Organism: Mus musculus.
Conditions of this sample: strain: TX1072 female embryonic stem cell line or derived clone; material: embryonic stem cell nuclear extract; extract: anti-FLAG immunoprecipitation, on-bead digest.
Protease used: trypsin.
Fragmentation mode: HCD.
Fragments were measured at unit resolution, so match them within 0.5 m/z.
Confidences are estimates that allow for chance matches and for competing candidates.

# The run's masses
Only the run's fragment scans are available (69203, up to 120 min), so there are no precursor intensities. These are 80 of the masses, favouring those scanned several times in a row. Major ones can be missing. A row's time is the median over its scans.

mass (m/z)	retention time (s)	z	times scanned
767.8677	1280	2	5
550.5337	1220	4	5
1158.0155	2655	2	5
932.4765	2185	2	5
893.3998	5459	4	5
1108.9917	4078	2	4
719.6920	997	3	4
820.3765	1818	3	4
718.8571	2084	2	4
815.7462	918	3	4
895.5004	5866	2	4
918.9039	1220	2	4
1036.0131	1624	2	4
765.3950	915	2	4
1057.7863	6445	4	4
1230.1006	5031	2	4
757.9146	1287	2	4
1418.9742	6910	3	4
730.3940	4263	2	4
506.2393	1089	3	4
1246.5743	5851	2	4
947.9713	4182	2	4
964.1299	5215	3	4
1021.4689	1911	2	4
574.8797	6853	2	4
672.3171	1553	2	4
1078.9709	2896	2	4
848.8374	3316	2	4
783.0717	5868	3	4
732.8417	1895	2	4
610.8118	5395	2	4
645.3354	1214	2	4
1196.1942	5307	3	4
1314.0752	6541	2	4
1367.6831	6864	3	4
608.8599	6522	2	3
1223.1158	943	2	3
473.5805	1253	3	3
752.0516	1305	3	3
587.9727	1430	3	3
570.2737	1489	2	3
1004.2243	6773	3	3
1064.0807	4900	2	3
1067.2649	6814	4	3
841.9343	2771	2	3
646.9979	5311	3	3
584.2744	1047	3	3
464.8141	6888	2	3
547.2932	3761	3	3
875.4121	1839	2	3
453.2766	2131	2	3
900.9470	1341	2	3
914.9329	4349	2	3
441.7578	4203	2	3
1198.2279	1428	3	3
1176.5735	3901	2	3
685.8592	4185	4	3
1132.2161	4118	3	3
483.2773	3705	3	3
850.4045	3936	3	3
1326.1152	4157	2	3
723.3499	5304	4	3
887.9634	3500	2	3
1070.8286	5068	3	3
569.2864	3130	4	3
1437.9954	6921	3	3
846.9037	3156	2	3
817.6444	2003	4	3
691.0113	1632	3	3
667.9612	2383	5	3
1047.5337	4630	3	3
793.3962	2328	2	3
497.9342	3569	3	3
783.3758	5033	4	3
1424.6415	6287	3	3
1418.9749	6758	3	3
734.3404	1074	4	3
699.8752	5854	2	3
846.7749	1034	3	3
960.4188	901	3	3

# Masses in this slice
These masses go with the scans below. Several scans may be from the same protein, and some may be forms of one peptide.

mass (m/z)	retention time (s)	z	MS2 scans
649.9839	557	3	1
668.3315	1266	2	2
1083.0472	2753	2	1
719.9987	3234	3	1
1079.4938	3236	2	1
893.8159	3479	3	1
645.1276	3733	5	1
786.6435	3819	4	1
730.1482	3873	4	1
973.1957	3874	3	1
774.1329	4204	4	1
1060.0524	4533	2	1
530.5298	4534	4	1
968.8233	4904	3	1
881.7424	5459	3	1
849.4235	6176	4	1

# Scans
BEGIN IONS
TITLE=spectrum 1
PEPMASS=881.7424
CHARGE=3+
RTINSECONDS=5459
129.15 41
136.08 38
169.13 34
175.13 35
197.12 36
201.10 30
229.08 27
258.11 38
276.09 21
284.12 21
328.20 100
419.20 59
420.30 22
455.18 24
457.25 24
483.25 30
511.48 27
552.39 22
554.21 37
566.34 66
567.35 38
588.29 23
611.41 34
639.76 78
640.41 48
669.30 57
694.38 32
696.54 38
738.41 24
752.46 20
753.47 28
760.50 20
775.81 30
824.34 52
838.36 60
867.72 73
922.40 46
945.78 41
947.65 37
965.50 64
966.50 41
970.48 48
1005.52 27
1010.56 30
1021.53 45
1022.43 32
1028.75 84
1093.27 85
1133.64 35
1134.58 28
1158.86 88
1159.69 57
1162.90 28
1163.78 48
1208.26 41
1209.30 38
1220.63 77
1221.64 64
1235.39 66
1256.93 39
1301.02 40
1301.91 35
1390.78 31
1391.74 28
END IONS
Suggested sequence: MPVMEYQMNEGISYEFKFPFR [0.99]
Matched peaks:
ion	m/z
b3	328.20
y18^2	1158.86
y17^2	1093.27
y16^2	1028.75
y9	1220.63
b20^2	1235.39
y4	566.34
y9 isotope	1221.64
y20^3	838.36
y3	419.20
y7	970.48
y19^2	1208.26
y20^2	1256.93
Y immonium	136.08
y1	175.13
y8	1133.64
y5	694.38
y11	1390.78
b8	1010.56
a2	201.10
y11 isotope	1391.74
y8 isotope	1134.58
b2	229.08
b5	588.29
y3 isotope	420.30
y4^2	284.12
y12^2	760.50

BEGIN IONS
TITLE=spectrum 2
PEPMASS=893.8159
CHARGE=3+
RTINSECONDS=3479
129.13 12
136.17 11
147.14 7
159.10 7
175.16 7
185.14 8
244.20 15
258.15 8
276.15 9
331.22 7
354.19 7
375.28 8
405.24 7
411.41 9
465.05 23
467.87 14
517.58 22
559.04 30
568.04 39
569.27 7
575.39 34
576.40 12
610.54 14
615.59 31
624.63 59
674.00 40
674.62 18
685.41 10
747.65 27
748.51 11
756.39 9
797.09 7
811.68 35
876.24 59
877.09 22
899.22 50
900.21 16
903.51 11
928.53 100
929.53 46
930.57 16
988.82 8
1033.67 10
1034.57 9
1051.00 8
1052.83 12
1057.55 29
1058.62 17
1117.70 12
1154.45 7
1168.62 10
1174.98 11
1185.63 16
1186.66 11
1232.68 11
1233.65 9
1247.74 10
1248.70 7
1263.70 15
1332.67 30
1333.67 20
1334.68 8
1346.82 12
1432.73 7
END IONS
Suggested sequence: KRHIGNDIVTIVFQ(deam)EPGAQPFSPK [0.55]; KRHIGNDIVTIVFQEPGAQPFSPK as its M+1 isotope [0.25]; KRHIGNDIVTIVFQEPGAQ(deam)PFSPK [0.10]
Matched peaks, taking the likeliest candidate:
ion	m/z
y9	928.53
b15^2	876.24
b11^2	624.63
y9 isotope	929.53
b12^2	674.00
b10^2	568.04
b14^2	811.68
y5	575.39
y10	1057.55
b13^2	747.65
y9^2	465.05
b9^2	517.58
y10 isotope	1058.62
y2	244.20
b8^2	467.87
b12	1346.82
b10-NH3	1117.70
y1-H2O	129.13
y5 isotope	576.40
b21^2	1174.98
b11	1247.74
b9	1033.67
y11-H2O	1168.62
y6-H2O	685.41
b7^2	411.41
y7-H2O	756.39
b6^2	354.19
y3	331.22
b11 isotope	1248.70
y13	1432.73
y1	147.14
b3-NH3	405.24

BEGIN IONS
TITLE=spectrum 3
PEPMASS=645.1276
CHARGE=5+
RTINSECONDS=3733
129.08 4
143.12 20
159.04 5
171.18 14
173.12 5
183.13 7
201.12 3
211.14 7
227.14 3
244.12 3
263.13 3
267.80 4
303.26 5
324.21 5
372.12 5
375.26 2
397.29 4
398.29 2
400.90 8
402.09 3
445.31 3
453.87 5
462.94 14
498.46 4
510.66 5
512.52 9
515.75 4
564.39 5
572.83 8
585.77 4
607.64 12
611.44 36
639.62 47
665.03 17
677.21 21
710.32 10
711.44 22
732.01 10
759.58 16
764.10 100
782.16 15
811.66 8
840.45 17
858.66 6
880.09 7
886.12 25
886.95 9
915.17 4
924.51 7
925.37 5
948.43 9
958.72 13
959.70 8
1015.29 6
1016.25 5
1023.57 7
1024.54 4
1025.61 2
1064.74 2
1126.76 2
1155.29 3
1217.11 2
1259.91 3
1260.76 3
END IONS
Suggested sequence: VAPLWHSSSEVLSLADRTLETEGHGMDRK [0.99]
Matched peaks:
ion	m/z
y17^3	639.62
y24^3 or b25-H2O^3	886.12
y18^3	677.21
a2	143.12
y23^3	840.45
y21^3	782.16
b2	171.18
y17^2	958.72
y19^3	710.32
y15^3	572.83
y7^2	400.90
y15^2	858.66
y18^2	1015.29
W immonium	159.04
y2	303.26
y16^2	915.17
y9^2	515.75
y1-H2O	129.08
y23^2	1259.91
y19^2	1064.74

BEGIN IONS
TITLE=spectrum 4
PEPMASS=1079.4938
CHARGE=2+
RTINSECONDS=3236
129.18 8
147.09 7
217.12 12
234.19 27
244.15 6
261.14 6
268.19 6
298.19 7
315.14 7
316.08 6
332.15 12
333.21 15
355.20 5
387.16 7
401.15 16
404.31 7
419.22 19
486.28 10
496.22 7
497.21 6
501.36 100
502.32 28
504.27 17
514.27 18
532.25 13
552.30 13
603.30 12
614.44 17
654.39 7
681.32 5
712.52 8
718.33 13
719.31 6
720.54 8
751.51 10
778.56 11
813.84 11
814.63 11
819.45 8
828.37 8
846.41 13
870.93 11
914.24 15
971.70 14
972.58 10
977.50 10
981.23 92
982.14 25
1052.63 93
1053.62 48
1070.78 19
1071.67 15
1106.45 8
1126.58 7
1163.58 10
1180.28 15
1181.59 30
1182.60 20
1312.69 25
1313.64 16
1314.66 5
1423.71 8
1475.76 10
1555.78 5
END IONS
Suggested sequence: SEDSLADQMEPTCHLPAVSK [0.99]
Matched peaks:
ion	m/z
y5	501.36
y10	1052.63
y10 isotope	1053.62
y11	1181.59
y5 isotope	502.32
y2	234.19
y12	1312.69
y11 isotope	1182.60
b4	419.22
precursor-H2O^2	1070.78
b5-H2O	514.27
y6	614.44
a5	504.27
b4-H2O	401.15
y12 isotope	1313.64
y17^2	914.24
y3	333.21
y18^2	971.70
b8	846.41
b5	532.25
b7	718.33
b3	332.15
b6	603.30
b2	217.12
y14^2	778.56
y15^2	813.84
y11-H2O	1163.58
b9	977.50
y7	751.51
b10	1106.45
y1-H2O	129.18
b8-H2O	828.37
y13-NH3	1423.71
y4	404.31
y4-NH3	387.16
y1	147.09
b7 isotope	719.31
y14	1555.78

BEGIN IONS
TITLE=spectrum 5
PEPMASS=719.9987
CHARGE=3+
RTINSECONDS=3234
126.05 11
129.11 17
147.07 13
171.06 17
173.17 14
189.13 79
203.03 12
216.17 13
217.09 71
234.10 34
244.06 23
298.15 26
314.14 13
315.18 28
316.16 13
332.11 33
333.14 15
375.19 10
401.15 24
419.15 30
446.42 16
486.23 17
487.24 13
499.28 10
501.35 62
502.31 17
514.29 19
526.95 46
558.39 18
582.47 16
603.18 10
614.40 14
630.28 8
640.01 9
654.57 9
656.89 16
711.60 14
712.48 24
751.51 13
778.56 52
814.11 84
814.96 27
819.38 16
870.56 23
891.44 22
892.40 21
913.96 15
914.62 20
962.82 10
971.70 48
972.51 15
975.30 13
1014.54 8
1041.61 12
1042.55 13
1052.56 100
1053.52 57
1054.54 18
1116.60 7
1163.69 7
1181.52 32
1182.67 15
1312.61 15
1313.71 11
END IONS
The same neutral mass as scan 4, at another charge and at about the same time. Shared peaks include that scan's y6, y7, y10, y11, y12, y14^2, y15^2 and y18^2.
Suggested sequence: SEDSLADQMEPTCHLPAVSK [0.99]
Matched peaks:
ion	m/z
y10	1052.56
y15^2	814.11
a2	189.13
b2	217.09
y5	501.35
y10 isotope	1053.52
y14^2	778.56
y18^2	971.70
y10^2	526.95
y2	234.10
b3	332.11
y11	1181.52
b4	419.15
y3-H2O	315.18
b4-H2O	401.15
y16^2	870.56
b5-H2O	514.29
y5 isotope	502.31
y1-H2O	129.11
y11-H2O^2	582.47
y12^2	656.89
y12	1312.61
y11 isotope	1182.67
y6	614.40
y1	147.07
y2-H2O	216.17
y7	751.51
b3-H2O	314.14
y12 isotope	1313.71
b6	603.18
y11-H2O	1163.69

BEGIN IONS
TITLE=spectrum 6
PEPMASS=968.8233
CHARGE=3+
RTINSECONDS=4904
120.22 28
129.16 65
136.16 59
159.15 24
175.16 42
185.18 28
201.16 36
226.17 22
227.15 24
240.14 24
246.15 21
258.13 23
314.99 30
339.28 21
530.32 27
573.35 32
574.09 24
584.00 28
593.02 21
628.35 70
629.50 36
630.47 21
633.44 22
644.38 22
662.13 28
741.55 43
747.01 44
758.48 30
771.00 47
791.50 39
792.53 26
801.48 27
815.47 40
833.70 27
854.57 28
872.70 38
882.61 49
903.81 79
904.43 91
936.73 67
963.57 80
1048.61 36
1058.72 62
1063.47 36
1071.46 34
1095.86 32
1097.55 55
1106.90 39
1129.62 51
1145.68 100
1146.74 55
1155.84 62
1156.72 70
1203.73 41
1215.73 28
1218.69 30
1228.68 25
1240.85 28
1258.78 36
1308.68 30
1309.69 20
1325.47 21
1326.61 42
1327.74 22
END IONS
Suggested sequence: IFYERGECVSVESFISGEDIKEIVR [0.90]
Matched peaks:
ion	m/z
y10	1145.68
y16^2	904.43
y9	1058.72
Y immonium	136.16
b9	1097.55
y10 isotope	1146.74
y13^2	747.01
b13-H2O^2	741.55
y1	175.16
y7	872.70
y11	1258.78
y10^2	573.35
b10-H2O^2	584.00
y7-H2O	854.57
F immonium	120.22
y5	644.38
b10^2	593.02

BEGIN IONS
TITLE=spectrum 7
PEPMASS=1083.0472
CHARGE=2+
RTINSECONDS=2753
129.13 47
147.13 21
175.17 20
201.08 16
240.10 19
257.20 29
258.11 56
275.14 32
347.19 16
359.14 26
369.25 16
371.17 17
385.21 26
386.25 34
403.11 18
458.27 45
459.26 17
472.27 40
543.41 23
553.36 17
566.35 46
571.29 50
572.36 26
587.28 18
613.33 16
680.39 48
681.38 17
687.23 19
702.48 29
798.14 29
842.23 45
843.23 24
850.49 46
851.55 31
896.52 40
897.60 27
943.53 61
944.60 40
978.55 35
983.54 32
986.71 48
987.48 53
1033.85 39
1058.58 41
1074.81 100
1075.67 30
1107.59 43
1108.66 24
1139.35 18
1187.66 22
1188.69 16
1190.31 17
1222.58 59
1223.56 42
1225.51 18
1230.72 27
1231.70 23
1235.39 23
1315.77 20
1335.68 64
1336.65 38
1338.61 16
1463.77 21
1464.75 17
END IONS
Suggested sequence: VTEQLMKLDEQGLNYQQK [0.99]
Matched peaks:
ion	m/z
y11	1335.68
b8	943.53
y10	1222.58
b5	571.29
y5	680.39
y1-H2O	129.13
y4	566.35
y7	850.49
b4	458.27
y9	1107.59
y10 isotope	1223.56
b9	1058.58
b8 isotope	944.60
y17^2	1033.85
y11 isotope	1336.65
y8	978.55
y3-NH3	386.25
y2	275.14
y7 isotope	851.55
y13^2	798.14
y2-H2O	257.20
b6	702.48
y3-H2O	385.21
y9 isotope	1108.66
a5	543.41
b10	1187.66
y1	147.13
y12	1463.77
b11	1315.77
y12 isotope	1464.75
b5-H2O	553.36
y5 isotope	681.38
b4 isotope	459.26
b10 isotope	1188.69
b2	201.08

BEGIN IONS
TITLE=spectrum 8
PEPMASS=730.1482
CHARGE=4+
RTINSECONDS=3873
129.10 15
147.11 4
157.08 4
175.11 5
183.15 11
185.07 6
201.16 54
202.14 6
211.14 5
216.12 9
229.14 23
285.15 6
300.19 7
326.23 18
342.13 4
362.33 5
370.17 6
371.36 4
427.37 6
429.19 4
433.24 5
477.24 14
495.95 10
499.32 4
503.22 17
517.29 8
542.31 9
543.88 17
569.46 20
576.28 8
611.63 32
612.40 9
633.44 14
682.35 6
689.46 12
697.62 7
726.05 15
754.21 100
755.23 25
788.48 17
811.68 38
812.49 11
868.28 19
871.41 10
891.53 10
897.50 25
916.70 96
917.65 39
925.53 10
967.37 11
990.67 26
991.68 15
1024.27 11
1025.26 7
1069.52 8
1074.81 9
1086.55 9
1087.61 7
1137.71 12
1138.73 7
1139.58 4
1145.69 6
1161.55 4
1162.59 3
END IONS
Suggested sequence: DLAEKNVTNTPIDPSGKFPFISLASKK [0.99]
Matched peaks:
ion	m/z
y14^2	754.21
y17^2	916.70
a2	201.16
y15^2	811.68
y17^3	611.63
y9	990.67
y25^3	897.50
b2	229.14
y10^2	569.46
y16^2	868.28
b10^2	543.88
y14^3	503.22
precursor-H2O^4	726.05
y9 isotope	991.68
y1-H2O	129.10
y6	633.44
y10	1137.71
y19^2	1024.27
y18^2	967.37
y9^2	495.95
b8	871.41
b10 or b20^2	1086.55
y20^2	1074.81
b10-NH3	1069.52
b3	300.19
y10 isotope	1138.73
y4	433.24
y3	362.33
b2-H2O	211.14
b4	429.19
y1	147.11

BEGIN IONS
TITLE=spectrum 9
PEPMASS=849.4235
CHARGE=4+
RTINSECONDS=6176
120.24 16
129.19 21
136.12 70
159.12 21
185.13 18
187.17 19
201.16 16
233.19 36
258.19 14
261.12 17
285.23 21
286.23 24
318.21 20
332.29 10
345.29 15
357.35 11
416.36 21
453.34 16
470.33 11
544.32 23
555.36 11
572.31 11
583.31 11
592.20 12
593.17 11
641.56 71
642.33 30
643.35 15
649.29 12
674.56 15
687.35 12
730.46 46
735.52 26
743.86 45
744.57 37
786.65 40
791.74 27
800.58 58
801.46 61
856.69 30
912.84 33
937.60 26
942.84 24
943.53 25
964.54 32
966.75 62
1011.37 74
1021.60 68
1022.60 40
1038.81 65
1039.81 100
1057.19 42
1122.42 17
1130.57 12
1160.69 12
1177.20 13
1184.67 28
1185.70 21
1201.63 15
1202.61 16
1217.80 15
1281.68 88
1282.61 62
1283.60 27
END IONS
Suggested sequence: NGLGQLGFHVNYEGIVADVEPYGYAWQAGLR as its M+1 isotope [0.99]
Matched peaks:
ion	m/z
y11	1281.68
y11^2	641.56
Y immonium	136.12
y9	1021.60
y11 isotope	1282.61
y7	801.46
b15^2	800.58
y6	730.46
b14^2	743.86
b20^2	1057.19
y9 isotope	1022.60
y8	964.54
y10	1184.67
y5	544.32
y4	416.36
b3	285.23
W immonium	159.12
y10 isotope	1185.70
b5-NH3	453.34
F immonium	120.24
y3	345.29
y21-H2O^2	1177.20
a6	555.36
b6	583.31
b5	470.33

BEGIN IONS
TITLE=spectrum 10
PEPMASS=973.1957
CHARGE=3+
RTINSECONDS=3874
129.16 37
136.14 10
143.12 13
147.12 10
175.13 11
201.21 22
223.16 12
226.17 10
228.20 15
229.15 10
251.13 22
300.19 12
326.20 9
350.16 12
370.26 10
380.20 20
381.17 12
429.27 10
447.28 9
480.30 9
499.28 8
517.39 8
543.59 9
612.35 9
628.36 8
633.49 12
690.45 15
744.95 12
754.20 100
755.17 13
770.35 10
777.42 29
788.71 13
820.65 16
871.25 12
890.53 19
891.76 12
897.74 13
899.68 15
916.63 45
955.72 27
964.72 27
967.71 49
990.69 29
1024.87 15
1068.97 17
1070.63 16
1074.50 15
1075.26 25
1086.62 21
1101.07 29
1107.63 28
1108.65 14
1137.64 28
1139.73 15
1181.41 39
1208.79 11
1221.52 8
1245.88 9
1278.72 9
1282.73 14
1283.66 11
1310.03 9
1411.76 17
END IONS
The same neutral mass as scan 8, at another charge and at about the same time. Shared peaks include scan 8's b4, y1, y6, y9, y10, y14^2, y17^2 and y20^2.
Suggested sequence: DLAEKNVTNTPIDPSGKFPFISLASKK [0.99]
Matched peaks:
ion	m/z
y14^2	754.20
y17^2	916.63
y22^2	1181.41
y1-H2O	129.16
y9	990.69
y10	1137.64
b18^2	964.72
b18-H2O^2	955.72
a2	201.21
b10 or b20^2	1086.62
b13	1411.76
y20^2	1074.50
b3	300.19
y6	633.49
b7	770.35
b4	429.27
y1	147.12
b24^2 or b12-H2O	1278.72
y24^2	1310.03

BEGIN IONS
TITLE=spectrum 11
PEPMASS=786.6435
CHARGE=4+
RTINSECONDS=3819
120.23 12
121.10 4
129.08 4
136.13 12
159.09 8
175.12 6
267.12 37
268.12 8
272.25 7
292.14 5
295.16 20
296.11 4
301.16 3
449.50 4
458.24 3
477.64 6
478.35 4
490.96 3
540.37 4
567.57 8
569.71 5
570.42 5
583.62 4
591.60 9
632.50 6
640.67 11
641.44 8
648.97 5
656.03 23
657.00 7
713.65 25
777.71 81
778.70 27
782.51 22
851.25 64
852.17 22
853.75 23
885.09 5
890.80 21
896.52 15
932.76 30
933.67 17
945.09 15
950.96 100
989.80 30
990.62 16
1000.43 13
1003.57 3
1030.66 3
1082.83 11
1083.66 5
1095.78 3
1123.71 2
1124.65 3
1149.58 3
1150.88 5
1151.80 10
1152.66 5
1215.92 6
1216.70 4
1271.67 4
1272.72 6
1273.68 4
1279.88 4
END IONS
Suggested sequence: FFYQKEHWNYFGADENLGPVAVSIRR [0.99]
Matched peaks:
ion	m/z
y24^3	950.96
y15^2	777.71
y16^2	851.25
a2	267.12
y17^2	932.76
y18^2	989.80
y13^2	713.65
y12^2	656.03
y22^3	853.75
b2	295.16
y23^3	896.52
Y immonium	136.13
F immonium	120.23
b9^2	640.67
y19^2	1082.83
y11^2	591.60
W immonium	159.09
y21^2	1215.92
y1	175.12
y8^2	449.50
y22^2	1279.88
b7^2	490.96
b17^2	1095.78
b8-NH3	1149.58
b3	458.24

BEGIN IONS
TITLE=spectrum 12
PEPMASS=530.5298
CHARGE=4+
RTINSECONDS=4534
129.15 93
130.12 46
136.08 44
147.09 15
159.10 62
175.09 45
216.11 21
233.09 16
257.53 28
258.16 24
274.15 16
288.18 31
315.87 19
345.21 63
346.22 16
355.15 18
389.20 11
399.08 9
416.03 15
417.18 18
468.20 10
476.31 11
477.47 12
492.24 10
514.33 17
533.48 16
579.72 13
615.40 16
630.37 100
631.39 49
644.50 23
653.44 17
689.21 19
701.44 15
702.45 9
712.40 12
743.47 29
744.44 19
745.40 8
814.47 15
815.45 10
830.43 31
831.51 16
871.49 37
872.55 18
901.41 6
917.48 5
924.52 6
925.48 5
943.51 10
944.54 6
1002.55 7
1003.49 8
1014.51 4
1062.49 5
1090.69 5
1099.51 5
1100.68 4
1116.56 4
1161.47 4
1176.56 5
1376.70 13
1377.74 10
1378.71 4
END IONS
Suggested sequence: SKPYPGAELSSMGAIVWAVR [0.99]
Matched peaks:
ion	m/z
y5	630.37
y3	345.21
W immonium	159.10
y5 isotope	631.39
y1	175.09
Y immonium	136.08
y8	871.49
b8	830.43
y6	743.47
b13-H2O^2	644.50
b2	216.11
b6^2 or y5^2	315.87
b14^2	689.21
y8 isotope	872.55
y4-NH3	514.33
b13^2	653.44
y2	274.15
b8 isotope	831.51
b7	701.44
b8^2	416.03
y7	814.47
b14	1376.70
b4	476.31
b9	943.51
b14 isotope	1377.74
b7 isotope	702.45
y9	1002.55
b9 isotope	944.54
y11	1176.56
b11-H2O	1099.51
b11-H2O isotope	1100.68

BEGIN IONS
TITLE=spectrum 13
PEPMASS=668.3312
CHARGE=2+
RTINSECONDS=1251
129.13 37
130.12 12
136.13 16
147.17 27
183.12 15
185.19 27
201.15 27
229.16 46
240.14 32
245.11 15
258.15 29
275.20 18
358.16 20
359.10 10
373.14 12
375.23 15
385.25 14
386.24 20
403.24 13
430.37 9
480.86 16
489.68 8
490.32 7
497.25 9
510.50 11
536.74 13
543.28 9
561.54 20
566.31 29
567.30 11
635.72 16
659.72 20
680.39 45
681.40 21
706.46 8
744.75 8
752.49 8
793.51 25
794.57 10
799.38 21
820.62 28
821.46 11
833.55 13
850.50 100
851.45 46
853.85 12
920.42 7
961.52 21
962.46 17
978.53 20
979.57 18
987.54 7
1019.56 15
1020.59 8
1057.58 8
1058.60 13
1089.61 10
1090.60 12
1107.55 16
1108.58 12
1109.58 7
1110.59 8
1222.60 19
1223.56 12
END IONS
Relative to scan 7, this peptide measures about 829.43 Da lighter. Shared peaks include scan 7's y1, y2, y4, y5, y7, y8, y9 and y10. Moved by the same mass: scan 7's b9 to 229.16 (b2 here), b10 to 358.16 (b3 here).
Suggested sequence: LDEQGLNYQQK [0.99]
Matched peaks:
ion	m/z
y7	850.50
b2	229.16
y7 isotope	851.45
y5	680.39
y1-H2O	129.13
y2-NH3	258.15
y4	566.31
y1	147.17
a2	201.15
y6	793.51
y5 isotope	681.40
y8-NH3	961.52
b3	358.16
y3-NH3	386.24
y8	978.53
y10	1222.60
y2	275.20
Y immonium	136.13
y9	1107.55
y3-H2O	385.25
y3	403.24
y9 isotope	1108.58
y10 isotope	1223.56
y4 isotope	567.30
y9-H2O	1089.61
y6 isotope	794.57
b5	543.28
b7-H2O	752.49
y8^2	489.68

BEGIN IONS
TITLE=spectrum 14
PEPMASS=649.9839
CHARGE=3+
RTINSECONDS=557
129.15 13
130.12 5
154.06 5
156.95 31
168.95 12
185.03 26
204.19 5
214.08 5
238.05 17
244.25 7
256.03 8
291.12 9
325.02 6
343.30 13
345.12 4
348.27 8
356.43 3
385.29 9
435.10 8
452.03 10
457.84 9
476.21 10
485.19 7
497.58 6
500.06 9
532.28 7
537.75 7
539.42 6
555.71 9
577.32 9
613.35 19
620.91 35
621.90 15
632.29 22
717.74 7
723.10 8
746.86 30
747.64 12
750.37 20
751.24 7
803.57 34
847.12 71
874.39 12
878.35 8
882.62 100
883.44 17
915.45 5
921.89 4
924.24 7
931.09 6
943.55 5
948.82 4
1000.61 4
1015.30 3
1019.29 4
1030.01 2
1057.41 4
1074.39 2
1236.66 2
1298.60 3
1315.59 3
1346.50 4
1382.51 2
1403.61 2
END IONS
Suggested sequence: SPASIDRQNTQSDISGSGK [0.99]
Matched peaks:
ion	m/z
y17^2	882.62
y16^2	847.12
y18^3	620.91
y15^2	803.57
a2	156.95
y14^2	746.86
b2	185.03
y8	750.37
b3-H2O	238.05
b4	343.30
y1-H2O	129.15
b9-H2O^2	476.21
y3	291.12
y5	435.10
y9	878.35
b3	256.03
y4	348.27
y8 isotope	751.24
b9^2	485.19
y18^2	931.09
y2	204.19
y18-H2O^2	921.89

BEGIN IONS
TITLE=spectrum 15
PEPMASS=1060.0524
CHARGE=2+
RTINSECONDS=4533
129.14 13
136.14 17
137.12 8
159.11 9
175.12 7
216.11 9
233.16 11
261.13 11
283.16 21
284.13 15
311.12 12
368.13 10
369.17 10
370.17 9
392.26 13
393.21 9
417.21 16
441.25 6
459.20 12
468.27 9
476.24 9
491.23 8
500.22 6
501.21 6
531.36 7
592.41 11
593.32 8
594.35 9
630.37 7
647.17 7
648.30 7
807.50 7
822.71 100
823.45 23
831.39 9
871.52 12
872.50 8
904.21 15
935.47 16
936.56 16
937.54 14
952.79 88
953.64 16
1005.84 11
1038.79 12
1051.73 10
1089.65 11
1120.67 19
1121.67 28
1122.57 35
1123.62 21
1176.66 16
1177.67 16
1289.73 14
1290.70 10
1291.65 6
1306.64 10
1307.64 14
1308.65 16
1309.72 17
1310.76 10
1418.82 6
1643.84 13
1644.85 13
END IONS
The same neutral mass as scan 12, at another charge and at about the same time. Shared peaks include scan 12's b2, b4, y1, y8 and y11.
Suggested sequence: SKPYPGAELSSMGAIVWAVR [0.99]
Matched peaks:
ion	m/z
y16^2	822.71
y18^2	952.79
Y immonium	136.14
y11	1176.66
y17^2	904.21
y12	1289.73
y16	1643.84
y16 isotope	1644.85
y8	871.52
b4-NH3	459.20
y10	1089.65
y12 isotope	1290.70
b4	476.24
W immonium	159.11
b2	216.11
y8 isotope	872.50
y4	531.36
y1	175.12
y13	1418.82

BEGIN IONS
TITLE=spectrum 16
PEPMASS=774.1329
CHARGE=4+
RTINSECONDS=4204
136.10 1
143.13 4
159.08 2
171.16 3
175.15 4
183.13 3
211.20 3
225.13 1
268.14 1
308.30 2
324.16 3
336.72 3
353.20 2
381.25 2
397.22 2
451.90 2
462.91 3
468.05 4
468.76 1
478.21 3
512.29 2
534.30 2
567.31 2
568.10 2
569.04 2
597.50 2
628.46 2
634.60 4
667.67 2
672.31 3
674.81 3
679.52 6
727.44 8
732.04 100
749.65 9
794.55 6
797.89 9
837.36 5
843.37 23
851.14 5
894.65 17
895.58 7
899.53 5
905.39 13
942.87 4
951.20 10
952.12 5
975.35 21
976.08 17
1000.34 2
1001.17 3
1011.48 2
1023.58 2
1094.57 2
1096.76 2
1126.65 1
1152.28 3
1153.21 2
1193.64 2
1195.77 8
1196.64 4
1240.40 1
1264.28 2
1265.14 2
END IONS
Against scan 3, this peptide measures about 128.10 Da lighter. Shared peaks include scan 3's b2. Moved by the same mass, divided by the ion's charge: scan 3's y2 to 175.15 (y1 here), y7^2 to 336.72 (y6^2 here), y9^2 to 451.90 (y8^2 here), y15^2 to 794.55 (y14^2 here), y16^2 to 851.14 (y15^2 here).
Suggested sequence: VAPLWHSSSEVLSLADRTLETEGHGMDR [0.99]
Matched peaks:
ion	m/z
y23^3	843.37
y26^3 or b18^2	975.35
y16^2	894.65
y24^3	905.39
y17^2	951.20
y22^2	1195.77
y14^2	794.55
y15^2	851.14
a2	143.13
y1	175.15
b2	171.16
y4	478.21
y21^2	1152.28
y6	672.31
y3^2	211.20
y6^2	336.72
W immonium	159.08
y23^2	1264.28
y5^2	308.30
b10	1094.57
y8^2	451.90
b11	1193.64
b4	381.25

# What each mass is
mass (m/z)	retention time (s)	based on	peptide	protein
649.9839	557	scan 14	SPASIDRQNTQSDISGSGK	Sipa1l1
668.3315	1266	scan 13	LDEQGLNYQQK	Sipa1l1
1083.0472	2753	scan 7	VTEQLMKLDEQGLNYQQK	Sipa1l1
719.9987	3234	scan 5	SEDSLADQMEPTCHLPAVSK	Sipa1l1
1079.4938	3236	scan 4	SEDSLADQMEPTCHLPAVSK	Sipa1l1
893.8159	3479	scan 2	KRHIGNDIVTIVFQ(deam)EPGAQPFSPK (modification uncertain)	Sipa1l1
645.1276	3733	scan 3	VAPLWHSSSEVLSLADRTLETEGHGMDRK	Sipa1l1
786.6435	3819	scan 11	FFYQKEHWNYFGADENLGPVAVSIRR	Sipa1l1
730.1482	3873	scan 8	DLAEKNVTNTPIDPSGKFPFISLASKK	Sipa1l1
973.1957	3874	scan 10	DLAEKNVTNTPIDPSGKFPFISLASKK	Sipa1l1
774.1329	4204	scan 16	VAPLWHSSSEVLSLADRTLETEGHGMDR	Sipa1l1
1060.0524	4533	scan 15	SKPYPGAELSSMGAIVWAVR	Sipa1l1
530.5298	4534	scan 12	SKPYPGAELSSMGAIVWAVR	Sipa1l1
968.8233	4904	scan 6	IFYERGECVSVESFISGEDIKEIVR	Sipa1l1
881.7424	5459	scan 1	MPVMEYQMNEGISYEFKFPFR	Sipa1l1
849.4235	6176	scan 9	NGLGQLGFHVNYEGIVADVEPYGYAWQAGLR as its M+1 isotope	Sipa1l1

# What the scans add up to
- Scans 1, 2, 3, 4, 5, 6, 7, 8, 9, 10, 11, 12, 13, 14, 15 and 16: 13 peptides of Signal-induced proliferation-associated 1-like protein 1 (Sipa1l1, Q8C0T5). These scans cover residues 495-520, 595-612, 703-726, 815-841, 845-864, 916-940, 959-989, 1043-1063, 1181-1199, 1207-1226 and 1338-1366 of its 1782 residues.